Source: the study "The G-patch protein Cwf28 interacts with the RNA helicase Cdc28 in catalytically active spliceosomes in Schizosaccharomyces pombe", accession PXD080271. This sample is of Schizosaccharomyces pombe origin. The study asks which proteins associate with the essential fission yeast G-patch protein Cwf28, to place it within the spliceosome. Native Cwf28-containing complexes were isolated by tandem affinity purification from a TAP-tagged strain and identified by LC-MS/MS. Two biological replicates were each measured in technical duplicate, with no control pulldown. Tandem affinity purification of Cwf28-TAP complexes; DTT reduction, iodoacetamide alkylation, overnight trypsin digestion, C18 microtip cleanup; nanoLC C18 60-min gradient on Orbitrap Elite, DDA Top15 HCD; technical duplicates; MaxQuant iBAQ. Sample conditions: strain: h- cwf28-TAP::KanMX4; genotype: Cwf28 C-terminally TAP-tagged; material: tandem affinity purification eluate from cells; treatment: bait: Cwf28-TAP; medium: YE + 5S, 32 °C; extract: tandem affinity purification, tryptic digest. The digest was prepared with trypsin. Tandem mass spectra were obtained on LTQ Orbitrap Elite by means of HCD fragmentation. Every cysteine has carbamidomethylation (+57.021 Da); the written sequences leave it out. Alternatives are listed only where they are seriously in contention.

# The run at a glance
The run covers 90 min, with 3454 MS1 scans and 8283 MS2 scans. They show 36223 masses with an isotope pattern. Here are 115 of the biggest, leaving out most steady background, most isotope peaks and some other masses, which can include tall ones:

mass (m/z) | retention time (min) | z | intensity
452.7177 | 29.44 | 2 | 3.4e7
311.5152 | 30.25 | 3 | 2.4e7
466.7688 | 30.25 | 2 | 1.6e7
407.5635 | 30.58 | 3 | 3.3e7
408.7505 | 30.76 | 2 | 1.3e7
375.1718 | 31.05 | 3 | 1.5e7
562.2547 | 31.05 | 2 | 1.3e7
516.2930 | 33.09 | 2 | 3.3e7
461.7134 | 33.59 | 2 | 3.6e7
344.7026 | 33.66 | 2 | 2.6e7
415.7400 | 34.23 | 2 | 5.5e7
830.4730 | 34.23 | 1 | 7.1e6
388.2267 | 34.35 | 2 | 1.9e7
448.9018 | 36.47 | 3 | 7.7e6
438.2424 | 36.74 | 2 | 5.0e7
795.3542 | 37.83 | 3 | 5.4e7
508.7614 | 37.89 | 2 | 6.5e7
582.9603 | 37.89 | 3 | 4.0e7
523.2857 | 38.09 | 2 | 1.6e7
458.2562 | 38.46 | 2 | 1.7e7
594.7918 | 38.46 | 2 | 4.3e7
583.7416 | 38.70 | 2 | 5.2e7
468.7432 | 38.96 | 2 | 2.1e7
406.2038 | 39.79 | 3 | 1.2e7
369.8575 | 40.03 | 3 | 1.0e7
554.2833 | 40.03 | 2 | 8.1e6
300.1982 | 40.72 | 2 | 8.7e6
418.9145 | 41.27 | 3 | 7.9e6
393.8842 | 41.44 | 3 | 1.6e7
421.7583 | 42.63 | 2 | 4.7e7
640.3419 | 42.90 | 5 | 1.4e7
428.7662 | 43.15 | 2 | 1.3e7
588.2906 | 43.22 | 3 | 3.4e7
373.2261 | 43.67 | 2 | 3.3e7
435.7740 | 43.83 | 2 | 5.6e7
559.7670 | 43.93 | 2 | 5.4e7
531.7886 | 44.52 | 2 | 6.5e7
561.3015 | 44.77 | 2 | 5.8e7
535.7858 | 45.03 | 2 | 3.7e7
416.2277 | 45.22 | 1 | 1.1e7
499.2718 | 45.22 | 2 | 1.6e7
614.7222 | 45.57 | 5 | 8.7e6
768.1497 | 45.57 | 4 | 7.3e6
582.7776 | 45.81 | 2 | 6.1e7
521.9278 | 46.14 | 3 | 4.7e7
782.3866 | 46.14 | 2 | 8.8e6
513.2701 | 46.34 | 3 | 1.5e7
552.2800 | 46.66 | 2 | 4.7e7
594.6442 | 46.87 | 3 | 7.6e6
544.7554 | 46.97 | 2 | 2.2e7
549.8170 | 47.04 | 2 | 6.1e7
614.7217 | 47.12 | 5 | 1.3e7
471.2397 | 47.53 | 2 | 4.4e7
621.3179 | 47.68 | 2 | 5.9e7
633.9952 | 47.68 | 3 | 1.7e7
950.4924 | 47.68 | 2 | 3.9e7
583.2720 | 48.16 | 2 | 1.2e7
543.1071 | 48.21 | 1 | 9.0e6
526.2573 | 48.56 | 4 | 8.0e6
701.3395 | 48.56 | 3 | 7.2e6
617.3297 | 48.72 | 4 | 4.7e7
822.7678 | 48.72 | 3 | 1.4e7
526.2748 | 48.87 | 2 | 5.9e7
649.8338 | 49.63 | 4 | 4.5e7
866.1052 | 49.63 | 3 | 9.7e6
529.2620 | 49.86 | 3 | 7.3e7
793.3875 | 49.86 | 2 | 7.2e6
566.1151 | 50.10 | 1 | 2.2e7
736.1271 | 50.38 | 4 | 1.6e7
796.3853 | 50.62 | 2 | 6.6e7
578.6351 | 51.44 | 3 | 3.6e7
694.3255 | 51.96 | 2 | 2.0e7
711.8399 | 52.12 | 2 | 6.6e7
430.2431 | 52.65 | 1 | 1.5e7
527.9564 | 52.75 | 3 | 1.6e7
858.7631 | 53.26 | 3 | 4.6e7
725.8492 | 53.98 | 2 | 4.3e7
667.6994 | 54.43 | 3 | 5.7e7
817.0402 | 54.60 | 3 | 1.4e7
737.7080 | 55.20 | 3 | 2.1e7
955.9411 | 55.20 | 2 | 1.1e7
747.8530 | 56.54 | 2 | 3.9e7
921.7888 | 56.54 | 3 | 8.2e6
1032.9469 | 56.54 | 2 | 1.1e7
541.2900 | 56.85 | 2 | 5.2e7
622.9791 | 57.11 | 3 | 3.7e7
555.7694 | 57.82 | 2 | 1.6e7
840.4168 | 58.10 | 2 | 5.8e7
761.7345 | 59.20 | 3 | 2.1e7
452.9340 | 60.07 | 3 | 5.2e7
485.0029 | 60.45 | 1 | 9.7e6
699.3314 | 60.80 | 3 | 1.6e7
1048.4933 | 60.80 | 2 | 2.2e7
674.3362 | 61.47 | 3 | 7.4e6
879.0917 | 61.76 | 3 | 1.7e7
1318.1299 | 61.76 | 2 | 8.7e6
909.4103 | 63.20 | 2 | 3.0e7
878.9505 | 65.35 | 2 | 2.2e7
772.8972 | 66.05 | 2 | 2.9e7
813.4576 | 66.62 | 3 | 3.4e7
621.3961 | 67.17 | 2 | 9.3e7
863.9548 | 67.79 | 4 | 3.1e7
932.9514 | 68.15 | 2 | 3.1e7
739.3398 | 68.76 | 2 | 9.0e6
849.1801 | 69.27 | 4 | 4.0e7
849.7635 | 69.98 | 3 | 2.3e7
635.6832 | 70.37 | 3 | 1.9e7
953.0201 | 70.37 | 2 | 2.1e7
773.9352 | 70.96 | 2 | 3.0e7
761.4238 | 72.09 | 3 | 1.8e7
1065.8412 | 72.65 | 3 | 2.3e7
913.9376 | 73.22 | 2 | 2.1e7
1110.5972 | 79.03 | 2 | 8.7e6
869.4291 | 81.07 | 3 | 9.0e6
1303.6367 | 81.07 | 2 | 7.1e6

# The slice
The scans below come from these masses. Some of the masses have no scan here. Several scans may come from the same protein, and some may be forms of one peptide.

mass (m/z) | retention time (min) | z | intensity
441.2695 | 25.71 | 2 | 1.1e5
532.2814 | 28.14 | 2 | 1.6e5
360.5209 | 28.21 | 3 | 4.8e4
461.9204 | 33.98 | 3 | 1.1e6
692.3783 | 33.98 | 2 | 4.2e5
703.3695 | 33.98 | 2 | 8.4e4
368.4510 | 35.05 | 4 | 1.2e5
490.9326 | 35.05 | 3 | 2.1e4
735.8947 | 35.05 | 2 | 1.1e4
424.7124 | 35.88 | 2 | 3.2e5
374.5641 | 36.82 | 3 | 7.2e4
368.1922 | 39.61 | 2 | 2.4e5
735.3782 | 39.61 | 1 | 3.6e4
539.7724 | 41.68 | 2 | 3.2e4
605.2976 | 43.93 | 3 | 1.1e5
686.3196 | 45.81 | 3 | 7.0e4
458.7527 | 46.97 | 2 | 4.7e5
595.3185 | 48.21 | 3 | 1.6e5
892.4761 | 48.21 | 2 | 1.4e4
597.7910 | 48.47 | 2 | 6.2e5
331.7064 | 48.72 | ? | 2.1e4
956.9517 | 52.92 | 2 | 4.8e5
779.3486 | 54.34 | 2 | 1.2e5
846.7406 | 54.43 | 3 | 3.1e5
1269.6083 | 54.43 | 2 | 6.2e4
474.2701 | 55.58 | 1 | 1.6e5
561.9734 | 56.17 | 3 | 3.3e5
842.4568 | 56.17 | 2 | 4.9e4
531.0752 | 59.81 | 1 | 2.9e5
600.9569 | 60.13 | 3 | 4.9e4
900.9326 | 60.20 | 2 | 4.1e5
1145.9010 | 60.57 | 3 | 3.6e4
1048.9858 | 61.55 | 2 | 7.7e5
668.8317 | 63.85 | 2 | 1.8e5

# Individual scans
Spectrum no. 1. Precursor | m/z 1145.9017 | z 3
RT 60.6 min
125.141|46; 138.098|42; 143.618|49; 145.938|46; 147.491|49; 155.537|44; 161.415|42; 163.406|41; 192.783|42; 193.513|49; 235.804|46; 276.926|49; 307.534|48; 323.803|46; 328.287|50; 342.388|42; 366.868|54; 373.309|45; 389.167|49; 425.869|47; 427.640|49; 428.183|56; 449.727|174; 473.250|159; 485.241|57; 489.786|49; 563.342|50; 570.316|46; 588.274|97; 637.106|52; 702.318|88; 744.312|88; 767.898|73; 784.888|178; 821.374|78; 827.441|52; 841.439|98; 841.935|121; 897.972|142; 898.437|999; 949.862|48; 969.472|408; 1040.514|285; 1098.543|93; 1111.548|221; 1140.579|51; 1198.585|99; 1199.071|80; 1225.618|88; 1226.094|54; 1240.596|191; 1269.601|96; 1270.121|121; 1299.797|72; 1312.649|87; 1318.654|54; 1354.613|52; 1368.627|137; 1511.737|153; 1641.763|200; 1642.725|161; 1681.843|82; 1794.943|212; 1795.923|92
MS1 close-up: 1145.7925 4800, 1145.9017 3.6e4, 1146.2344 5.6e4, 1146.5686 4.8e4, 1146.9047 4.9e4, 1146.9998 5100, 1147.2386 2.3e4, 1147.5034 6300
Marked peaks: 473.25 y4 | 588.27 y5 | 702.32 y6 | 898.44 y8 | 449.73 y8++ | 969.47 y9 | 485.24 y9++ | 1040.51 y10 | 1111.55 y11 | 1240.60 y12 | 1368.63 y14 | 1641.76 y17 | 821.37 y17++ | 1269.60 y25++ | 570.32 b5 | 1511.74 b13 | 784.89 b14++ | 1681.84 b15 | 841.44 b15++ | 1794.94 b16 | 897.97 b16++ | 1098.54 b21++ | 1198.59 b23++ | 1225.62 b24-NH3++ | 841.94 b15++ 13C
Interpretation: LLDDLEAKENEQLGLISGEGAEAAAPVNDPNSR, probable, 90%

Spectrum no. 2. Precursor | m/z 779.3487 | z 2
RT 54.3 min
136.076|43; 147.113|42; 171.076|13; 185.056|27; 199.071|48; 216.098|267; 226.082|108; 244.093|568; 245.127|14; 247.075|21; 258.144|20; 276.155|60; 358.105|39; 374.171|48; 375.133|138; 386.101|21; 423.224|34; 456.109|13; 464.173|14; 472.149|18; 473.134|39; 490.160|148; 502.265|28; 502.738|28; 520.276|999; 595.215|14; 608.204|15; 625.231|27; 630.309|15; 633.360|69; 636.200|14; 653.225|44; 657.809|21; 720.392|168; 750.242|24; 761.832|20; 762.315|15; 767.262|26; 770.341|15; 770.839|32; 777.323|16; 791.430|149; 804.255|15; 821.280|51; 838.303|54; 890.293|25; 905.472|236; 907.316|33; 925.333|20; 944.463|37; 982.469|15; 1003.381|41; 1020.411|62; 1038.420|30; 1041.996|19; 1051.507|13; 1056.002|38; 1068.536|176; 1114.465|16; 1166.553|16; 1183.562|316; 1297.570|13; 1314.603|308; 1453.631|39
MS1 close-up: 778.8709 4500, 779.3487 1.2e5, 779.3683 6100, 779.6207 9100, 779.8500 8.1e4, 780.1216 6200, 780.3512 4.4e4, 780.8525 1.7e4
Marked peaks: 147.11 y1 | 276.16 y2 | 423.22 y3 | 520.28 y4 | 633.36 y5 | 720.39 y6 | 791.43 y7 | 905.47 y8 | 1068.54 y9 | 1183.56 y10 | 1314.60 y11 | 657.81 y11++ | 244.09 b2 | 375.13 b3 | 490.16 b4 | 653.23 b5 | 767.26 b6 | 838.30 b7 | 925.33 b8 | 1038.42 b9 | 258.14 y2-H2O | 502.27 y4-H2O | 1051.51 y9-NH3 | 1297.57 y11-NH3 | 226.08 b2-H2O | 358.11 b3-NH3 | 472.15 b4-H2O | 473.13 b4-NH3 | 636.20 b5-NH3 | 750.24 b6-NH3 | 821.28 b7-NH3 | 1020.41 b9-H2O | 216.10 a2 | 625.23 a5 | 770.34 precursor-H2O++ | 770.84 precursor-NH3++ | 245.13 internal PF | 247.08 internal MD | 374.17 internal PFE | 136.08 imm(Y)
Interpretation: NEMDYNASIPFEK, secure, 99%

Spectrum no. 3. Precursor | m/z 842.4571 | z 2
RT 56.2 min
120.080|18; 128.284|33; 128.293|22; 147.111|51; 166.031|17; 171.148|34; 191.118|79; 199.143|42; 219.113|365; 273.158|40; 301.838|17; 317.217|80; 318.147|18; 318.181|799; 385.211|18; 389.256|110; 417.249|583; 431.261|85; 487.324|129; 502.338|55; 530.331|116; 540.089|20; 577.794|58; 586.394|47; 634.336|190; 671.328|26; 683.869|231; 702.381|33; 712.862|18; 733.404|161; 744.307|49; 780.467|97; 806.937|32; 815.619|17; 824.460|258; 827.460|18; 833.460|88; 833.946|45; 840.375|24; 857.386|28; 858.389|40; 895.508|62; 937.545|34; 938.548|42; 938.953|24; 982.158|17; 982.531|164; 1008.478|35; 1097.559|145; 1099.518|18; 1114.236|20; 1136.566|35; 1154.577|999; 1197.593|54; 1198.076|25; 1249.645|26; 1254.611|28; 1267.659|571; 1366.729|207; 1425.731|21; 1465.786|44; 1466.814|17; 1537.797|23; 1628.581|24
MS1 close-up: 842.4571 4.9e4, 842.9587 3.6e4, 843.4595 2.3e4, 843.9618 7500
Marked peaks: 147.11 y1 | 317.22 y3 | 487.32 y5 | 586.39 y6 | 780.47 y8 | 982.53 y10 | 1097.56 y11 | 1154.58 y12 | 577.79 y12++ | 1267.66 y13 | 634.34 y13++ | 1366.73 y14 | 683.87 y14++ | 733.40 y15++ | 806.94 y16++ | 219.11 b2 | 318.18 b3 | 417.25 b4 | 530.33 b5 | 702.38 b7 | 1197.59 b12 | 1254.61 b13 | 712.86 b15++ | 1537.80 b16 | 1136.57 y12-H2O | 1249.65 y13-H2O | 191.12 a2 | 389.26 a4 | 502.34 a5 | 833.95 precursor-NH3++ | 171.15 internal VV-CO | 199.14 internal VV | 385.21 internal VIGD | 120.08 imm(F)
Interpretation: AFVVIGDSDGHVGLGIK, secure, 99%

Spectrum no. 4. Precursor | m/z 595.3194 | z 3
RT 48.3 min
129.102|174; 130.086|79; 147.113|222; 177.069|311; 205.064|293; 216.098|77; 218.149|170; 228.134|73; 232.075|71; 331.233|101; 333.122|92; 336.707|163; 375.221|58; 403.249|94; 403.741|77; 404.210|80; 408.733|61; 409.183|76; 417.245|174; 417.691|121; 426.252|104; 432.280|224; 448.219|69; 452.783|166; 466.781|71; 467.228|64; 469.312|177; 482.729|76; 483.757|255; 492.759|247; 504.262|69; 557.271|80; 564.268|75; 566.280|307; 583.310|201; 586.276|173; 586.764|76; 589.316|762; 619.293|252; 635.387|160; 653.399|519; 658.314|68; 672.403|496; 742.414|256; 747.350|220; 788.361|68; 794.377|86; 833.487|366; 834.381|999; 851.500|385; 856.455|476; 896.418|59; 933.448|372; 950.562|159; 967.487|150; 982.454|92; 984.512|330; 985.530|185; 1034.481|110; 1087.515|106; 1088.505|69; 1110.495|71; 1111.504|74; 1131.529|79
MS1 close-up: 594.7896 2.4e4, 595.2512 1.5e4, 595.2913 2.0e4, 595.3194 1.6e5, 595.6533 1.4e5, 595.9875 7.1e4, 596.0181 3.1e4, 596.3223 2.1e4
Marked peaks: 147.11 y1 | 375.22 y3 | 504.26 y4 | 619.29 y5 | 747.35 y6 | 834.38 y7 | 417.69 y7++ | 933.45 y8 | 467.23 y8++ | 1034.48 y9 | 566.28 y10++ | 658.31 y12++ | 469.31 b4 | 653.40 b6 | 851.50 b8 | 426.25 b8++ | 950.56 b9 | 129.10 y1-H2O | 130.09 y1-NH3 | 409.18 y7-NH3++ | 557.27 y10-H2O++ | 635.39 b6-H2O | 833.49 b8-H2O | 417.25 b8-H2O++ | 466.78 b9-H2O++ | 589.32 precursor-H2O+++ | 216.10 internal SQ | 228.13 internal LN
Interpretation: KLNLPSPTVSQDELDK, secure, 99%

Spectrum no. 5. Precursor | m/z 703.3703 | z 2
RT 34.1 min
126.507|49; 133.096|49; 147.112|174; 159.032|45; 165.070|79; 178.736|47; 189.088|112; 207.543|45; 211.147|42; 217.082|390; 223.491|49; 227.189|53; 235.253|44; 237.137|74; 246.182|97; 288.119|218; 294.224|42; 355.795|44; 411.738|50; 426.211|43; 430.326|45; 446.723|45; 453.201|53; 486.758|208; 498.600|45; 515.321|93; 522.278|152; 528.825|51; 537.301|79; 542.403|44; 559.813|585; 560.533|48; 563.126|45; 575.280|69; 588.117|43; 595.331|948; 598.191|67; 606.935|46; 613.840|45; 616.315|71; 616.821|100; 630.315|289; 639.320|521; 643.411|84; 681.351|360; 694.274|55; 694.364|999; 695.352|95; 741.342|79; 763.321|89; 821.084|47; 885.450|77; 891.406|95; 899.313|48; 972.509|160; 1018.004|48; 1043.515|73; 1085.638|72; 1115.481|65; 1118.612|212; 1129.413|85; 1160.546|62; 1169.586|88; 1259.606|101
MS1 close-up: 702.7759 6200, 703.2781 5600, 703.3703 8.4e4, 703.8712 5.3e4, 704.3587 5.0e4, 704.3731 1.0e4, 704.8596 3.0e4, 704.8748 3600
Marked peaks: 147.11 y1 | 246.18 y2 | 515.32 y5 | 643.41 y6 | 1118.61 y10 | 559.81 y10++ | 595.33 y11++ | 217.08 b2 | 288.12 b3 | 763.32 b7 | 891.41 b8 | 1160.55 b11 | 1259.61 b12 | 630.32 b12++ | 189.09 a2 | 694.36 precursor-H2O++
Interpretation: SEAPLNEKPATVK and a sodium ion in place of a proton (+21.982 Da), position not fixed by the fragments, probable, 90%

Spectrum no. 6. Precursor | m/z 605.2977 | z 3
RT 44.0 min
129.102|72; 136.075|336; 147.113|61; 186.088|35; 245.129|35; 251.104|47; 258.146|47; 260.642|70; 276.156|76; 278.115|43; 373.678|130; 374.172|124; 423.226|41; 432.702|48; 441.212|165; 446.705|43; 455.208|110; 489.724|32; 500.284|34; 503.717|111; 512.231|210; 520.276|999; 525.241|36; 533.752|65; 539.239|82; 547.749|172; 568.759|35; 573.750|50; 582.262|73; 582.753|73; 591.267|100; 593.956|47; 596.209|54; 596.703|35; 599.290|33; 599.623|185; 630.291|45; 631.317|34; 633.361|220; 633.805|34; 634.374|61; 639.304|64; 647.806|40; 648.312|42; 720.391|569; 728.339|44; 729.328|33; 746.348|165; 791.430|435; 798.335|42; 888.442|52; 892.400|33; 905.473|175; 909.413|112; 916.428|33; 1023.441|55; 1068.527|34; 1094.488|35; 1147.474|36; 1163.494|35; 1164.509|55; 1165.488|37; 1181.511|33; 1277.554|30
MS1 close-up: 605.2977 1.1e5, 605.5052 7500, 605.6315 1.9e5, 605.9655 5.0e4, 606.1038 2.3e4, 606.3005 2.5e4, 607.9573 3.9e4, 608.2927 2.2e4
Against scan 2, this peptide measures about 256.19 Da heavier. Recurring here: that scan's y2, y3, y4, y5, y6, y7, y8 and y9. Moved by the same mass: that scan's b2 to 500.28 (b4 here), b3 to 631.32 (b5 here), b4 to 746.35 (b6 here), b5 to 909.41 (b7 here), b6 to 1023.44 (b8 here).
Marked peaks: 147.11 y1 | 276.16 y2 | 423.23 y3 | 520.28 y4 | 260.64 y4++ | 633.36 y5 | 720.39 y6 | 791.43 y7 | 905.47 y8 | 1068.53 y9 | 129.10 b2++ | 500.28 b4 | 631.32 b5 | 746.35 b6 | 373.68 b6++ | 909.41 b7 | 455.21 b7++ | 1023.44 b8 | 512.23 b8++ | 1094.49 b9 | 547.75 b9++ | 1181.51 b10 | 591.27 b10++ | 647.81 b11++ | 258.15 y2-H2O | 888.44 y8-NH3 | 728.34 b6-H2O | 729.33 b6-NH3 | 503.72 b8-NH3++ | 539.24 b9-NH3++ | 1164.51 b10-NH3 | 582.26 b10-H2O++ | 582.75 b10-NH3++ | 639.30 b11-NH3++ | 599.29 precursor-H2O+++ | 599.62 precursor-NH3+++ | 186.09 internal NA | 245.13 internal PF | 278.12 internal YN | 374.17 internal PFE | 136.08 imm(Y) | 648.31 b11++ 13C
Interpretation: KKNEMDYNASIPFEK, secure, 99%

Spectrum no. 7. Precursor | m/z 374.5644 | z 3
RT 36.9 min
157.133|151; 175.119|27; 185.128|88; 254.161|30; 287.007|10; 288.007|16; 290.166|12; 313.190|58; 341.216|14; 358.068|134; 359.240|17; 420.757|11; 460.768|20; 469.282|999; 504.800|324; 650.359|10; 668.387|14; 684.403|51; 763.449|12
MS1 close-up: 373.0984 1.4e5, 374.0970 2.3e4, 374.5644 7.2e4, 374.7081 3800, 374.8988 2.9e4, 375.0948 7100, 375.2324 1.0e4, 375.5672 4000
Marked peaks: 175.12 y1 | 359.24 y3 | 684.40 y6 | 420.76 y7++ | 469.28 y8++ | 313.19 y8+++ | 504.80 y9++ | 185.13 b2 | 763.45 b7 | 460.77 y8-NH3++ | 157.13 a2 | 254.16 internal PR | 650.36 internal PRPVEA
Interpretation: IAPRPVEAIR, probable, 90%

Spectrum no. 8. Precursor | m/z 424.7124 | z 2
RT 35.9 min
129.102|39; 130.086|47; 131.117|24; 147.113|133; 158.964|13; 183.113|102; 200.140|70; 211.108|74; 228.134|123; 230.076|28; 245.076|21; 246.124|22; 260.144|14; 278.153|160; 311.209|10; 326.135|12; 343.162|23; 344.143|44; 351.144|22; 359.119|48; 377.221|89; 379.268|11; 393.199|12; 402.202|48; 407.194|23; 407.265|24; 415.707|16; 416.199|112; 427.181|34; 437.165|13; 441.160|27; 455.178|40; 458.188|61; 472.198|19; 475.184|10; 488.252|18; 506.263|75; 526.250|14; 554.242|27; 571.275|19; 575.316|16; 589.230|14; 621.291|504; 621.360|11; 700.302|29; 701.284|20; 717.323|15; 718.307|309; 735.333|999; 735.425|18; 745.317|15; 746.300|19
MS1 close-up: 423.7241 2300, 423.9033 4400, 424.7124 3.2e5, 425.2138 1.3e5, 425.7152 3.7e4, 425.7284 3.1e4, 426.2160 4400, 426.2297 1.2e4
Marked peaks: 147.11 y1 | 278.15 y2 | 377.22 y3 | 506.26 y4 | 621.29 y5 | 735.33 y6 | 228.13 b2 | 343.16 b3 | 571.28 b5 | 129.10 y1-H2O | 130.09 y1-NH3 | 260.14 y2-H2O | 488.25 y4-H2O | 717.32 y6-H2O | 718.31 y6-NH3 | 211.11 b2-NH3 | 326.14 b3-NH3 | 455.18 b4-NH3 | 554.24 b5-NH3 | 200.14 a2 | 415.71 precursor-H2O++ | 416.20 precursor-NH3++ | 230.08 internal ND | 245.08 internal DE | 344.14 internal DEV | 359.12 internal NDE | 458.19 internal NDEV | 475.18 internal DEVM
Interpretation: LNDEVMK, secure, 99%

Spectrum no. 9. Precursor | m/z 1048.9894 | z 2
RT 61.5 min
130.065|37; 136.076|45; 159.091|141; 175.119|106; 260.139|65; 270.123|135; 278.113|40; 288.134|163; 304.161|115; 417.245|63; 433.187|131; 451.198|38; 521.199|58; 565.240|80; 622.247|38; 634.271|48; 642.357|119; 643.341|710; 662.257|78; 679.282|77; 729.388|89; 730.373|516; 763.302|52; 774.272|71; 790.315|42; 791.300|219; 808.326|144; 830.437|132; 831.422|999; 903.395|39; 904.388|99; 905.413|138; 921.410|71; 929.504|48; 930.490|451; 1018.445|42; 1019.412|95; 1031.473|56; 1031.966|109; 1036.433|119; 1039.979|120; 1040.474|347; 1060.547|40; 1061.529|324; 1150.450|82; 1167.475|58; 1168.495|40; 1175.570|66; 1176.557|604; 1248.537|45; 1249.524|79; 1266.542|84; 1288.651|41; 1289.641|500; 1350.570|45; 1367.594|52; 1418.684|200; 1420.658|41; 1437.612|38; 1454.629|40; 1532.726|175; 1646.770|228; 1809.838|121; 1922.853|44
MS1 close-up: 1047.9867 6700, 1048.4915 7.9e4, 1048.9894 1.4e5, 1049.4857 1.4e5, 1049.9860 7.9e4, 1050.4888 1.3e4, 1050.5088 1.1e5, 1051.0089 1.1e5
Marked peaks: no ion series assigned
Interpretation: not identified

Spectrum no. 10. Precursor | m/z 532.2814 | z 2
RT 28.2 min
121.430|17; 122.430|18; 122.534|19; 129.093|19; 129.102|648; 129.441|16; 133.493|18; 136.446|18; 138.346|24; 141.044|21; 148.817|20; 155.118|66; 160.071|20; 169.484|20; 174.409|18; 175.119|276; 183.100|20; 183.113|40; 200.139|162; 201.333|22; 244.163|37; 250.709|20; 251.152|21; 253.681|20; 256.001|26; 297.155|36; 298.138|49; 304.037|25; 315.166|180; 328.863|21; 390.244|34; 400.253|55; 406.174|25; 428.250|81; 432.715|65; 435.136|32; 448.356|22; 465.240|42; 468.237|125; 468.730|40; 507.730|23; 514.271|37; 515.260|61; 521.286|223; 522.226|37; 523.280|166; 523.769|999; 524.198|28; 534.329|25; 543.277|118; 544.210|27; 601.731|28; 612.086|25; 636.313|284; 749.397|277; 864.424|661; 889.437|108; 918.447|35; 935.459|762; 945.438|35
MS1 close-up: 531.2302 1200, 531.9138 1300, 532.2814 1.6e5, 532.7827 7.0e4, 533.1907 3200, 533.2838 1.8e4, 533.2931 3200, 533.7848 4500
Marked peaks: 175.12 y1 | 390.24 y3 | 521.29 y4 | 636.31 y5 | 749.40 y6 | 864.42 y7 | 432.72 y7++ | 935.46 y8 | 468.24 y8++ | 200.14 b2 | 315.17 b3 | 428.25 b4 | 543.28 b5 | 889.44 b8 | 183.11 b2-NH3 | 297.16 b3-H2O | 298.14 b3-NH3 | 400.25 a4 | 523.28 precursor-H2O++ | 523.77 precursor-NH3++
Interpretation: KADIDMSKR, secure, 99%

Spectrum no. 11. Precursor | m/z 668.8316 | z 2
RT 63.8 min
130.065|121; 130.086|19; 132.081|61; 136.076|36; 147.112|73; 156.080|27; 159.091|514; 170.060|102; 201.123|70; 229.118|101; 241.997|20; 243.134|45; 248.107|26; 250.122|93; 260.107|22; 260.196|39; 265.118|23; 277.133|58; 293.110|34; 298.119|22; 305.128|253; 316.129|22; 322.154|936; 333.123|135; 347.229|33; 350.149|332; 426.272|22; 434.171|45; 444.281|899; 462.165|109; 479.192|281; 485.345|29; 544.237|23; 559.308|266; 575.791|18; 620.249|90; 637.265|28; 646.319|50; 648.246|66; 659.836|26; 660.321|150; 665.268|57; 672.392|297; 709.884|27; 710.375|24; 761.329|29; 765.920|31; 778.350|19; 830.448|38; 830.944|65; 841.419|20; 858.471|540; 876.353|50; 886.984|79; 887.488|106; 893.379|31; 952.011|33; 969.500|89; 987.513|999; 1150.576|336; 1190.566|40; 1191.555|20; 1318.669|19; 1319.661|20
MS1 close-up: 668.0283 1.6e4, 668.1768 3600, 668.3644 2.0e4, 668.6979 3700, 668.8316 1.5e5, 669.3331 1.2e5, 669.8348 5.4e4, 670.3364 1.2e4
Marked peaks: 147.11 y1 | 260.20 y2 | 347.23 y3 | 444.28 y4 | 559.31 y5 | 672.39 y6 | 858.47 y7 | 987.51 y8 | 1150.58 y9 | 575.79 y9++ | 350.15 b2 | 479.19 b3 | 665.27 b4 | 778.35 b5 | 893.38 b6 | 130.09 y1-NH3 | 426.27 y4-H2O | 969.50 y8-H2O | 322.15 a2 | 660.32 precursor-NH3++ | 201.12 internal SI | 229.12 internal ID | 265.12 internal YE-CO | 293.11 internal YE | 298.12 internal EW-H2O | 316.13 internal EW | 544.24 internal EWID | 136.08 imm(Y) | 159.09 imm(W)
Interpretation: WYEWIDPSIK, secure, 99%

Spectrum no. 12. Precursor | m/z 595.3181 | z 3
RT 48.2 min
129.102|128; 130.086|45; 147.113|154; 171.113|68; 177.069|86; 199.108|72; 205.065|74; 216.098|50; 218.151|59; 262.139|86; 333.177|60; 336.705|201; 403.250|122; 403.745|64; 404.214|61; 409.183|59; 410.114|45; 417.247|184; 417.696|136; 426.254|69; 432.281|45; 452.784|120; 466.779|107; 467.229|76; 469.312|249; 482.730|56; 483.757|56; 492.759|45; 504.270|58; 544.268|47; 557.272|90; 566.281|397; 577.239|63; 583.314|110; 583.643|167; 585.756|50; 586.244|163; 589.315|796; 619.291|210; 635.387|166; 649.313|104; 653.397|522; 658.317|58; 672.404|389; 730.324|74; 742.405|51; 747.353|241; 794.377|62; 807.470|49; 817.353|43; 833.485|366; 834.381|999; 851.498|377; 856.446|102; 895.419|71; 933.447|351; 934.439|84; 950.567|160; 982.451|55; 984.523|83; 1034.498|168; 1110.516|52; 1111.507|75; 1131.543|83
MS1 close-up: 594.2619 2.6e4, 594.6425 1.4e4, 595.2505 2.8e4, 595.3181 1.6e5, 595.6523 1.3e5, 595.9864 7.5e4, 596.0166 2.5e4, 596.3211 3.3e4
The same precursor as scan 4 and at about the same time. Shared peaks include that scan's y6, y7, y7++, y8, y8++, y9, y10++ and y12++.
Marked peaks: 147.11 y1 | 262.14 y2 | 504.27 y4 | 619.29 y5 | 747.35 y6 | 834.38 y7 | 417.70 y7++ | 933.45 y8 | 467.23 y8++ | 1034.50 y9 | 1131.54 y10 | 566.28 y10++ | 658.32 y12++ | 469.31 b4 | 653.40 b6 | 851.50 b8 | 426.25 b8++ | 950.57 b9 | 129.10 y1-H2O | 130.09 y1-NH3 | 730.32 y6-NH3 | 817.35 y7-NH3 | 409.18 y7-NH3++ | 557.27 y10-H2O++ | 649.31 y12-H2O++ | 635.39 b6-H2O | 833.49 b8-H2O | 417.25 b8-H2O++ | 466.78 b9-H2O++ | 589.32 precursor-H2O+++ | 171.11 internal PT-CO | 199.11 internal PT | 216.10 internal SQ
Interpretation: KLNLPSPTVSQDELDK, secure, 99%

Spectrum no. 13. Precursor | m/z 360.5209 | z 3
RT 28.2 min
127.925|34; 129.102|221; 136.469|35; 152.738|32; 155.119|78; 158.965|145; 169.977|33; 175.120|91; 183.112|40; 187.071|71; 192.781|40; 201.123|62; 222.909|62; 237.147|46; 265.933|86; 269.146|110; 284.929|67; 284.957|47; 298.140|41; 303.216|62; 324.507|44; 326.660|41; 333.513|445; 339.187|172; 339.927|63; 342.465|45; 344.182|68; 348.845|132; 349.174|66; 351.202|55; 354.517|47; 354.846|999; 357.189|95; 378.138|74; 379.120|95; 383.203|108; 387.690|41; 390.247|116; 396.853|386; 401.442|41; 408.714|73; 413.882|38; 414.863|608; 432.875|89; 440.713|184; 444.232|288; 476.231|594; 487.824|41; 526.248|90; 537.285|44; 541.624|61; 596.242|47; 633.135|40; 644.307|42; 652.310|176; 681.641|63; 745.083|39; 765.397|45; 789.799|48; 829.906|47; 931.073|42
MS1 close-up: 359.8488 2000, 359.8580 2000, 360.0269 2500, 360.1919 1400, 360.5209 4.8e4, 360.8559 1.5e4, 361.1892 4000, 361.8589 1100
Compared with scan 10, the neutral mass is about 15.99 Da heavier. Shared peaks include that scan's y1 and y3. Shifted by that mass, divided by the ion's charge: that scan's y4 to 537.29, y5 to 652.31, y6 to 765.40, y7++ to 440.71, y8++ to 476.23.
Marked peaks: 175.12 y1 | 303.22 y2 | 390.25 y3 | 537.29 y4 | 269.15 y4++ | 652.31 y5 | 326.66 y5++ | 765.40 y6 | 383.20 y6++ | 440.71 y7++ | 476.23 y8++ | 237.15 y4-CH4SO++ | 351.20 y6-CH4SO++ | 408.71 y7-CH4SO++ | 444.23 y8-CH4SO++ | 183.11 b2-NH3 | 298.14 b3-NH3 | 526.25 b5-NH3 | 354.52 precursor-H2O+++ | 354.85 precursor-NH3+++
Interpretation: KADIDM[Oxidation]SKR, secure, 99%

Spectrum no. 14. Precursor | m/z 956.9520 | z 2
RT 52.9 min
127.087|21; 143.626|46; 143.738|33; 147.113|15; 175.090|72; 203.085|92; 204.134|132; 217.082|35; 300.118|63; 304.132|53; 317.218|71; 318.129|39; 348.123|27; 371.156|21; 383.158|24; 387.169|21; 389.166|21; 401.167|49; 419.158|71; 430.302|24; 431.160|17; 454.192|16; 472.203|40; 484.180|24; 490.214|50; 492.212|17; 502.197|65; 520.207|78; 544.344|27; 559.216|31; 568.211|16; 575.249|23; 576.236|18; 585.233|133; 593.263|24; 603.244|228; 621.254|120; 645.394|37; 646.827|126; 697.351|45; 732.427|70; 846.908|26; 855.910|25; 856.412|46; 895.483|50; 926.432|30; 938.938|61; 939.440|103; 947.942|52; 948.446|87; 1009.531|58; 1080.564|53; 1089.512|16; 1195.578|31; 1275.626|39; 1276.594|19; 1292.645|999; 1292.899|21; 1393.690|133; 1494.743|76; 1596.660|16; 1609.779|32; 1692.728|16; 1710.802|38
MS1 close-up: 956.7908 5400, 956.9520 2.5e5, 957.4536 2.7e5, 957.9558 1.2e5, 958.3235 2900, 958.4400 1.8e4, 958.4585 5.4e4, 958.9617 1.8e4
Marked peaks: 147.11 y1 | 204.13 y2 | 317.22 y3 | 430.30 y4 | 544.34 y5 | 645.39 y6 | 732.43 y7 | 895.48 y8 | 1009.53 y9 | 1080.56 y10 | 1292.65 y12 | 646.83 y12++ | 1393.69 y13 | 697.35 y13++ | 1494.74 y14 | 1609.78 y15 | 1710.80 y16 | 855.91 y16++ | 203.09 b2 | 304.13 b3 | 419.16 b4 | 520.21 b5 | 621.25 b6 | 1275.63 y12-NH3 | 846.91 y16-H2O++ | 502.20 b5-H2O | 603.24 b6-H2O | 1692.73 b16-NH3 | 175.09 a2 | 492.21 a5 | 593.26 a6 | 947.94 precursor-H2O++ | 948.45 precursor-NH3++ | 217.08 internal TD | 300.12 internal TDT-H2O | 318.13 internal TDT | 348.12 internal MTD | 856.41 y16++ 13C
Interpretation: AMTDTTPDANYSTNLLGK, secure, 99%

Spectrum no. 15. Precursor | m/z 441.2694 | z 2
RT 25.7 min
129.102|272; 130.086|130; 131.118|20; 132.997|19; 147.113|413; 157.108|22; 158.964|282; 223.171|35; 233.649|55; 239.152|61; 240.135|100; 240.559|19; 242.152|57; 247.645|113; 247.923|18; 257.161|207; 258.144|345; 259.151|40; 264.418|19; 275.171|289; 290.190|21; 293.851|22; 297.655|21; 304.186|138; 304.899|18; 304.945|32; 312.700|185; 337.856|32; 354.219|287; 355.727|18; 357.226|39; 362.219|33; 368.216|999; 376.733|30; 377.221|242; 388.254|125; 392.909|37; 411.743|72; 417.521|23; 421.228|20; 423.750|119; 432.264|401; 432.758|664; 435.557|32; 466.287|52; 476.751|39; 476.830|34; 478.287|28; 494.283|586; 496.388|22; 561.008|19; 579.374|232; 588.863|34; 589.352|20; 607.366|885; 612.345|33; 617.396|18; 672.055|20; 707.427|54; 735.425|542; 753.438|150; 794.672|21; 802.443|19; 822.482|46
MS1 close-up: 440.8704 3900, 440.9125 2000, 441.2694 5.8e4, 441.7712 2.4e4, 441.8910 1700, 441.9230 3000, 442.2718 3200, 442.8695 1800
Marked peaks: 147.11 y1 | 275.17 y2 | 388.25 y3 | 612.35 y5 | 357.23 b3 | 494.28 b4 | 247.65 b4++ | 607.37 b5 | 304.19 b5++ | 735.43 b6 | 368.22 b6++ | 129.10 y1-H2O | 130.09 y1-NH3 | 257.16 y2-H2O | 258.14 y2-NH3 | 589.35 b5-H2O | 466.29 a4 | 579.37 a5 | 707.43 a6 | 432.26 precursor-H2O++ | 432.76 precursor-NH3++
Interpretation: RLSHLQK, secure, 98%

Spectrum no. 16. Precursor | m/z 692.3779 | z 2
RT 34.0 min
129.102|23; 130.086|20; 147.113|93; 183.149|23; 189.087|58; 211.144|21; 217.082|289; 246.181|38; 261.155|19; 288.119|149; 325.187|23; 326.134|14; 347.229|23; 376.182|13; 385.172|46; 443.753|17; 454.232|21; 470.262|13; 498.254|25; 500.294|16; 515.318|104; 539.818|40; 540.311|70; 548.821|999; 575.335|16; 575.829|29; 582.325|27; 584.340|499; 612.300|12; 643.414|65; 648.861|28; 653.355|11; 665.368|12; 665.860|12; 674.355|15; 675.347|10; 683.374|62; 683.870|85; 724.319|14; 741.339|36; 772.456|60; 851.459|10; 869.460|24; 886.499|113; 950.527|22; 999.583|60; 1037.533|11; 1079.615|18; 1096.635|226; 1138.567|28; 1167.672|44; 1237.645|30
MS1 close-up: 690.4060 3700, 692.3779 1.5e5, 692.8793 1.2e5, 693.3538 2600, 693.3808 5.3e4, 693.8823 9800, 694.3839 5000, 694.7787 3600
Relative to scan 5, the neutral mass is about 21.98 Da lighter. The peaks in common include scan 5's b2, b3, y1, y2, y5 and y6. Shifted by that mass, divided by the ion's charge: that scan's b7 to 741.34, b11 to 1138.57, b12 to 1237.65, y10 to 1096.64, y10++ to 548.82.
Marked peaks: 147.11 y1 | 246.18 y2 | 347.23 y3 | 515.32 y5 | 643.41 y6 | 772.46 y7 | 886.50 y8 | 443.75 y8++ | 999.58 y9 | 500.29 y9++ | 1096.64 y10 | 548.82 y10++ | 1167.67 y11 | 584.34 y11++ | 648.86 y12++ | 217.08 b2 | 288.12 b3 | 385.17 b4 | 498.25 b5 | 612.30 b6 | 741.34 b7 | 1037.53 b10 | 1138.57 b11 | 1237.65 b12 | 129.10 y1-H2O | 130.09 y1-NH3 | 1079.62 y10-NH3 | 539.82 y10-H2O++ | 540.31 y10-NH3++ | 575.34 y11-H2O++ | 575.83 y11-NH3++ | 724.32 b7-NH3 | 189.09 a2 | 470.26 a5 | 683.37 precursor-H2O++ | 683.87 precursor-NH3++ | 183.15 internal PL-CO | 211.14 internal PL | 325.19 internal PLN | 454.23 internal PLNE | 582.33 internal PLNEK
Interpretation: SEAPLNEKPATVK, secure, 99%

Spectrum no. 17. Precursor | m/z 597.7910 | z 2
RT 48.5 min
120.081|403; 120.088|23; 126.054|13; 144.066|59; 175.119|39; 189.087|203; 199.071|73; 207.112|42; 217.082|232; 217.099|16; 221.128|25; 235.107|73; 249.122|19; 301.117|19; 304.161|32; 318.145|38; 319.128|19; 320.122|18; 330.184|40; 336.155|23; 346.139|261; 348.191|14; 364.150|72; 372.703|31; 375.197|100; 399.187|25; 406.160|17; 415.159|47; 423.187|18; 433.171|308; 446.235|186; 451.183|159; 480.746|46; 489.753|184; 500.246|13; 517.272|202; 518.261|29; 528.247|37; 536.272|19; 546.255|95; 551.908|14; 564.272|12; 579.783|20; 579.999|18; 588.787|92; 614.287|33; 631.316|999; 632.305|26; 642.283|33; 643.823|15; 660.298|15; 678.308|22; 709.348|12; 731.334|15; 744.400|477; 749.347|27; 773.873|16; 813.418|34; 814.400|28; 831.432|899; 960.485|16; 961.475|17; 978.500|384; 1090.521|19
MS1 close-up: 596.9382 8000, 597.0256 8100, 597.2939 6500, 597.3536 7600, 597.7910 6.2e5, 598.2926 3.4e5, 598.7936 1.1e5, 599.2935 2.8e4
Marked peaks: 175.12 y1 | 304.16 y2 | 375.20 y3 | 446.24 y4 | 517.27 y5 | 631.32 y6 | 744.40 y7 | 372.70 y7++ | 831.43 y8 | 978.50 y9 | 489.75 y9++ | 217.08 b2 | 364.15 b3 | 451.18 b4 | 678.31 b6 | 749.35 b7 | 500.25 y5-NH3 | 614.29 y6-NH3 | 813.42 y8-H2O | 814.40 y8-NH3 | 960.49 y9-H2O | 961.48 y9-NH3 | 480.75 y9-H2O++ | 199.07 b2-H2O | 346.14 b3-H2O | 433.17 b4-H2O | 546.26 b5-H2O | 660.30 b6-H2O | 731.33 b7-H2O | 189.09 a2 | 336.16 a3 | 423.19 a4 | 588.79 precursor-H2O++ | 207.11 internal FS-CO | 217.10 internal FS-H2O | 221.13 internal TF-CO | 235.11 internal FS | 249.12 internal TF | 330.18 internal FSI-H2O | 348.19 internal FSI | 120.08 imm(F)
Interpretation: DTFSINAAAER, secure, 99%

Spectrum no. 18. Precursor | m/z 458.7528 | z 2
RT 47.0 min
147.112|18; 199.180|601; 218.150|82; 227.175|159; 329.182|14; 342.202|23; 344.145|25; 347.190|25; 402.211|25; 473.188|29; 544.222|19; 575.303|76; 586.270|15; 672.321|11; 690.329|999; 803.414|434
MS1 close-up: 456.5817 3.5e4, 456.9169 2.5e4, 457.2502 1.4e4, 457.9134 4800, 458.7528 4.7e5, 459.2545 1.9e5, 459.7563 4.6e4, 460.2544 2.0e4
Marked peaks: 147.11 y1 | 218.15 y2 | 347.19 y3 | 575.30 y5 | 690.33 y6 | 803.41 y7 | 402.21 y7++ | 227.18 b2 | 342.20 b3 | 329.18 y3-H2O | 672.32 y6-H2O | 199.18 a2 | 344.15 internal LDD | 473.19 internal DDLE
Interpretation: LLDDLEAK, secure, 99%

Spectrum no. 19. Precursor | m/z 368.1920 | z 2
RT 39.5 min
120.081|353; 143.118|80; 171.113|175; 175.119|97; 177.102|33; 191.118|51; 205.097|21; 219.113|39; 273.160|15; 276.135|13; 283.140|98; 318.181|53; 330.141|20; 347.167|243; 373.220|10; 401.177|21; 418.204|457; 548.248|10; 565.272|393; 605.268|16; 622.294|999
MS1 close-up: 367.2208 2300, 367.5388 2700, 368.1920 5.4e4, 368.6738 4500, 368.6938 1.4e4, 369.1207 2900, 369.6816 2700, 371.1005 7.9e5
Marked peaks: 175.12 y1 | 347.17 y3 | 418.20 y4 | 565.27 y5 | 283.14 y5++ | 622.29 y6 | 171.11 b2 | 318.18 b3 | 330.14 y3-NH3 | 401.18 y4-NH3 | 548.25 y5-NH3 | 605.27 y6-NH3 | 143.12 a2 | 177.10 internal GF-CO | 191.12 internal FA-CO | 205.10 internal GF | 219.11 internal FA | 276.14 internal GFA | 120.08 imm(F)
Interpretation: LGFAGDR, secure, 99%

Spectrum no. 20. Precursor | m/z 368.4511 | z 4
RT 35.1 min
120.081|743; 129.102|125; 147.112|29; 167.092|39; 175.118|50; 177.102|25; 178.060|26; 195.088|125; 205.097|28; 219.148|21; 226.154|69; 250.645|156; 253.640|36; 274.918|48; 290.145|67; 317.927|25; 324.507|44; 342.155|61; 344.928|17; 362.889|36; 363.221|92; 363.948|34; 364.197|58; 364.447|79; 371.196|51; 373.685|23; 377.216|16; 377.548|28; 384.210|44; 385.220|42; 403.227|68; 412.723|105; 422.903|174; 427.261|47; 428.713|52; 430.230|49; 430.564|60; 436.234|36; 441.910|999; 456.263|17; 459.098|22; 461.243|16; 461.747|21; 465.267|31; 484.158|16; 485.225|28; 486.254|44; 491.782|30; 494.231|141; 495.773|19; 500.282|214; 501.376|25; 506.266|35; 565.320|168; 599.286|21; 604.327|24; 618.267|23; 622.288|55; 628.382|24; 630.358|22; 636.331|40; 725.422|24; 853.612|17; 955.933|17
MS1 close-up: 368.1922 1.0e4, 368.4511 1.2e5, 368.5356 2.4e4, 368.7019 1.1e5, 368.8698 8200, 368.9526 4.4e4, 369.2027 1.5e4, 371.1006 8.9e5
Marked peaks: 175.12 y1 | 290.15 y2 | 403.23 y3 | 500.28 y4 | 250.65 y4++ | 628.38 y5 | 725.42 y6 | 363.22 y6++ | 427.26 y7++ | 491.78 y8++ | 565.32 y9++ | 377.22 y9+++ | 422.90 y10+++ | 441.91 y11+++ | 205.10 b2 | 342.16 b3 | 618.27 b5 | 373.69 b6++ | 486.25 b8++ | 324.51 b8+++ | 385.22 y3-H2O | 177.10 a2 | 363.95 precursor-H2O++++ | 364.20 precursor-NH3++++ | 167.09 internal GH-CO | 195.09 internal GH | 226.15 internal KP | 120.08 imm(F) | 364.45 precursor-NH3++++ 13C
Interpretation: FGHFEKPKPIDR, secure, 99%

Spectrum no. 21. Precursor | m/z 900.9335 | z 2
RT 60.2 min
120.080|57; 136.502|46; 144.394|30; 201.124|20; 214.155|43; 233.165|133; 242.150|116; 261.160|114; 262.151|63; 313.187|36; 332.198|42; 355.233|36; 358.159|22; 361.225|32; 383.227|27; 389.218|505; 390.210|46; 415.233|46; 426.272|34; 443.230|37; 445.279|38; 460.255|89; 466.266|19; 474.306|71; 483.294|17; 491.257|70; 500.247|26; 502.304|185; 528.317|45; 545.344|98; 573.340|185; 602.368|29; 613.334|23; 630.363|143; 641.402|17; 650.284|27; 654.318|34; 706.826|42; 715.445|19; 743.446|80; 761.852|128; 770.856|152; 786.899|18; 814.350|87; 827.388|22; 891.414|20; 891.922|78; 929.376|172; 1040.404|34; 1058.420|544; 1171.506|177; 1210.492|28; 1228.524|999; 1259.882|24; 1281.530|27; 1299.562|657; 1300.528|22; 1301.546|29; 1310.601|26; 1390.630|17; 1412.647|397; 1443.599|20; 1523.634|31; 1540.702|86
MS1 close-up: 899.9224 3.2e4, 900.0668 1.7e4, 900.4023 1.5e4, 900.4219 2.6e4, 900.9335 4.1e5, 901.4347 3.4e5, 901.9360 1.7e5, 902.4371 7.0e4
Marked peaks: 262.15 y2 | 390.21 y3 | 491.26 y4 | 654.32 y5 | 814.35 y6 | 929.38 y7 | 1058.42 y8 | 1171.51 y9 | 1228.52 y10 | 1299.56 y11 | 650.28 y11++ | 1412.65 y12 | 706.83 y12++ | 1540.70 y13 | 770.86 y13++ | 261.16 b2 | 389.22 b3 | 502.30 b4 | 573.34 b5 | 630.36 b6 | 743.45 b7 | 1310.60 b11 | 1040.40 y8-H2O | 761.85 y13-H2O++ | 613.33 b6-NH3 | 233.17 a2 | 361.23 a3 | 474.31 a4 | 545.34 a5 | 602.37 a6 | 715.45 a7 | 891.92 precursor-H2O++ | 214.16 internal LQ-CO | 242.15 internal LQ | 313.19 internal QLA | 355.23 internal LQL | 358.16 internal IED | 426.27 internal LQLA | 120.08 imm(F)
Interpretation: FLQLAGIEDCYTQSR, secure, 99%

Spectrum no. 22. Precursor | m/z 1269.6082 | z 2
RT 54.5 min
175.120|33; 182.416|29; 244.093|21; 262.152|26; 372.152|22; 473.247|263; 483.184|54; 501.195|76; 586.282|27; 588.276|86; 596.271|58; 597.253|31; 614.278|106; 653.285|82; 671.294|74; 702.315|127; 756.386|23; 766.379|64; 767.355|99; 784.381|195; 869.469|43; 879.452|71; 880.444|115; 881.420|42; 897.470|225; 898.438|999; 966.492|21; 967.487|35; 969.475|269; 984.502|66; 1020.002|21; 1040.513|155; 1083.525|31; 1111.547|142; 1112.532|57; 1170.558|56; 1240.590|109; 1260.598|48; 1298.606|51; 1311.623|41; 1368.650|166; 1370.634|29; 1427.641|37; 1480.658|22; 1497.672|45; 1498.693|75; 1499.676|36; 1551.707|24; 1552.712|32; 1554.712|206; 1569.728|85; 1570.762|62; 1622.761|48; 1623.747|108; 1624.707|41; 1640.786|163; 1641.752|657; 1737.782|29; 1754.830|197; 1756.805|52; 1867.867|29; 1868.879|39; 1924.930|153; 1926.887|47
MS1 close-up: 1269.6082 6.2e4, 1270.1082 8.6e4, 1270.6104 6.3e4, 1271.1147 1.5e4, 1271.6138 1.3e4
Against scan 1, this peptide measures about 897.48 Da lighter. Recurring here: that scan's y6, y8, y9, y10, y11, y12, y14 and y17. Shifted by that mass: scan 1's b16 to 897.47 (b8 here).
Marked peaks: 175.12 y1 | 262.15 y2 | 473.25 y4 | 588.28 y5 | 702.32 y6 | 898.44 y8 | 969.48 y9 | 1040.51 y10 | 1111.55 y11 | 1240.59 y12 | 1311.62 y13 | 1368.65 y14 | 1497.67 y15 | 1554.71 y16 | 1641.75 y17 | 1754.83 y18 | 1924.93 y20 | 1083.53 y22++ | 244.09 b2 | 501.20 b4 | 614.28 b5 | 671.29 b6 | 784.38 b7 | 897.47 b8 | 984.50 b9 | 1170.56 b11 | 1298.61 b13 | 1427.64 b14 | 1498.69 b15 | 1569.73 b16 | 1640.79 b17 | 881.42 y8-NH3 | 1480.66 y15-NH3 | 1624.71 y17-NH3 | 1737.78 y18-NH3 | 483.18 b4-H2O | 596.27 b5-H2O | 597.25 b5-NH3 | 653.29 b6-H2O | 766.38 b7-H2O | 767.36 b7-NH3 | 879.45 b8-H2O | 880.44 b8-NH3 | 966.49 b9-H2O | 967.49 b9-NH3 | 1551.71 b16-H2O | 1552.71 b16-NH3 | 1622.76 b17-H2O | 1623.75 b17-NH3 | 586.28 a5 | 756.39 a7 | 869.47 a8 | 1260.60 precursor-H2O++ | 372.15 internal NEQ
Interpretation: ENEQLGLISGEGAEAAAPVNDPNSR, secure, 99%

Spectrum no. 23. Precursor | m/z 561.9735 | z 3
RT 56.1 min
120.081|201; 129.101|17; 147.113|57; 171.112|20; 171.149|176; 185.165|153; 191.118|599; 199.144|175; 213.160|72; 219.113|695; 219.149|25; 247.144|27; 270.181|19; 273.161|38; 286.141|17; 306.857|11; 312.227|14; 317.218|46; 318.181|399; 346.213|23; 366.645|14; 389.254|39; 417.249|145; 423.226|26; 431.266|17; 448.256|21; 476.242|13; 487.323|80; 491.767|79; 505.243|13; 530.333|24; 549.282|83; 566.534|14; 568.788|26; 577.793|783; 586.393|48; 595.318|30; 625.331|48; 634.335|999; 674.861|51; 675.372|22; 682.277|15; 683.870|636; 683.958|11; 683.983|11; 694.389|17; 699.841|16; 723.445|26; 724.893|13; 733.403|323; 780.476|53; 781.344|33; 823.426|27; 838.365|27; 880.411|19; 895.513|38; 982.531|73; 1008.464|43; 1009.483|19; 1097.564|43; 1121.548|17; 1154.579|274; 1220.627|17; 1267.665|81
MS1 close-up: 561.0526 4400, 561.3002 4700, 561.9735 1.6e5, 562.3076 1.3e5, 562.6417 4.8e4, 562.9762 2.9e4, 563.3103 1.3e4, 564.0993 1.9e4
The same neutral mass as scan 3, in a different charge state and at about the same time. Shared peaks include scan 3's y10, y11, y12, y12++, y13, y13++, y14++ and y15++.
Marked peaks: 147.11 y1 | 317.22 y3 | 487.32 y5 | 586.39 y6 | 723.45 y7 | 780.48 y8 | 448.26 y9++ | 982.53 y10 | 491.77 y10++ | 1097.56 y11 | 549.28 y11++ | 1154.58 y12 | 577.79 y12++ | 1267.67 y13 | 634.34 y13++ | 683.87 y14++ | 733.40 y15++ | 219.11 b2 | 318.18 b3 | 417.25 b4 | 530.33 b5 | 129.10 y1-H2O | 568.79 y12-H2O++ | 625.33 y13-H2O++ | 674.86 y14-H2O++ | 724.89 y15-NH3++ | 191.12 a2 | 389.25 a4 | 171.11 internal IG | 171.15 internal VV-CO | 185.17 internal VI-CO | 199.14 internal VV | 213.16 internal VI | 219.15 internal FV-CO | 247.14 internal FV | 270.18 internal VIG | 286.14 internal IGD | 312.23 internal VVI | 346.21 internal FVV | 120.08 imm(F)
Interpretation: AFVVIGDSDGHVGLGIK, secure, 99%

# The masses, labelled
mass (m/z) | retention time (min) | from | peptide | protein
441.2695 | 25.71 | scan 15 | RLSHLQK | cdc5
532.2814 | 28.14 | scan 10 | KADIDMSKR | rps1801
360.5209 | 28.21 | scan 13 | KADIDM[Oxidation]SKR | rps1801
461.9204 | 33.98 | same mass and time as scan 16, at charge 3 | SEAPLNEKPATVK | rps1502
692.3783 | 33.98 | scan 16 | SEAPLNEKPATVK | rps1502
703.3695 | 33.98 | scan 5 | SEAPLNEKPATVK and a sodium ion in place of a proton (+21.982 Da), position not fixed by the fragments | rps1502
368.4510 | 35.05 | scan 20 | FGHFEKPKPIDR | cdc5
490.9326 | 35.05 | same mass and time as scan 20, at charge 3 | FGHFEKPKPIDR | cdc5
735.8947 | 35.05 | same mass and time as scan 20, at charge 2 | FGHFEKPKPIDR | cdc5
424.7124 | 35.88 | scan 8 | LNDEVMK | rps2
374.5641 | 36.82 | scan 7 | IAPRPVEAIR | -
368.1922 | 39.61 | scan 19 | LGFAGDR | cdc5
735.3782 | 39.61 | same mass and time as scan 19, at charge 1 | LGFAGDR | cdc5
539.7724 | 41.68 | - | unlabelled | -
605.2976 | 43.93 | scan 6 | KKNEMDYNASIPFEK | cdc5
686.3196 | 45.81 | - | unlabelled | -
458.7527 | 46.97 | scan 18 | LLDDLEAK | cdc5
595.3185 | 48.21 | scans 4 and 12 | KLNLPSPTVSQDELDK | cdc5
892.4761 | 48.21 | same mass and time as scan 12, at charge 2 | KLNLPSPTVSQDELDK | cdc5
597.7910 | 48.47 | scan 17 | DTFSINAAAER | cdc5
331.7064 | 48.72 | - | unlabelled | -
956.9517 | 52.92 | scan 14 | AMTDTTPDANYSTNLLGK | cdc5
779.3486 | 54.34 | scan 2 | NEMDYNASIPFEK | cdc5
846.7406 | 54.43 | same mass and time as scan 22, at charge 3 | ENEQLGLISGEGAEAAAPVNDPNSR | cdc5
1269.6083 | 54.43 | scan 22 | ENEQLGLISGEGAEAAAPVNDPNSR | cdc5
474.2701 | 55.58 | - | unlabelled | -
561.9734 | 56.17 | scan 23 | AFVVIGDSDGHVGLGIK | rps2
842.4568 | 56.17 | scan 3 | AFVVIGDSDGHVGLGIK | rps2
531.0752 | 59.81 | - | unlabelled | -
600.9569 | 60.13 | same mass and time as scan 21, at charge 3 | FLQLAGIEDCYTQSR | rps2
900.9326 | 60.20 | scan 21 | FLQLAGIEDCYTQSR | rps2
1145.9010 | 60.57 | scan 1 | LLDDLEAKENEQLGLISGEGAEAAAPVNDPNSR | cdc5
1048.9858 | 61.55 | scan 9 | unlabelled | -
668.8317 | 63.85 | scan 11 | WYEWIDPSIK | cdc5

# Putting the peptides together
- Scans 1, 2, 4, 6, 11, 12, 14, 15, 17, 18, 19, 20 and 22: 12 peptides of Pre-mRNA-splicing factor cdc5 (cdc5, P39964). These scans cover residues 48-57, 101-133, 192-198, 215-229, 273-284, 311-326, 330-336, 339-356 and 440-450 of its 757 residues.
- Scans 3, 8, 21 and 23: 3 peptides of Small ribosomal subunit protein uS5 (rps2, O74892). These scans cover residues 75-81, 99-115 and 186-200 of its 253 residues.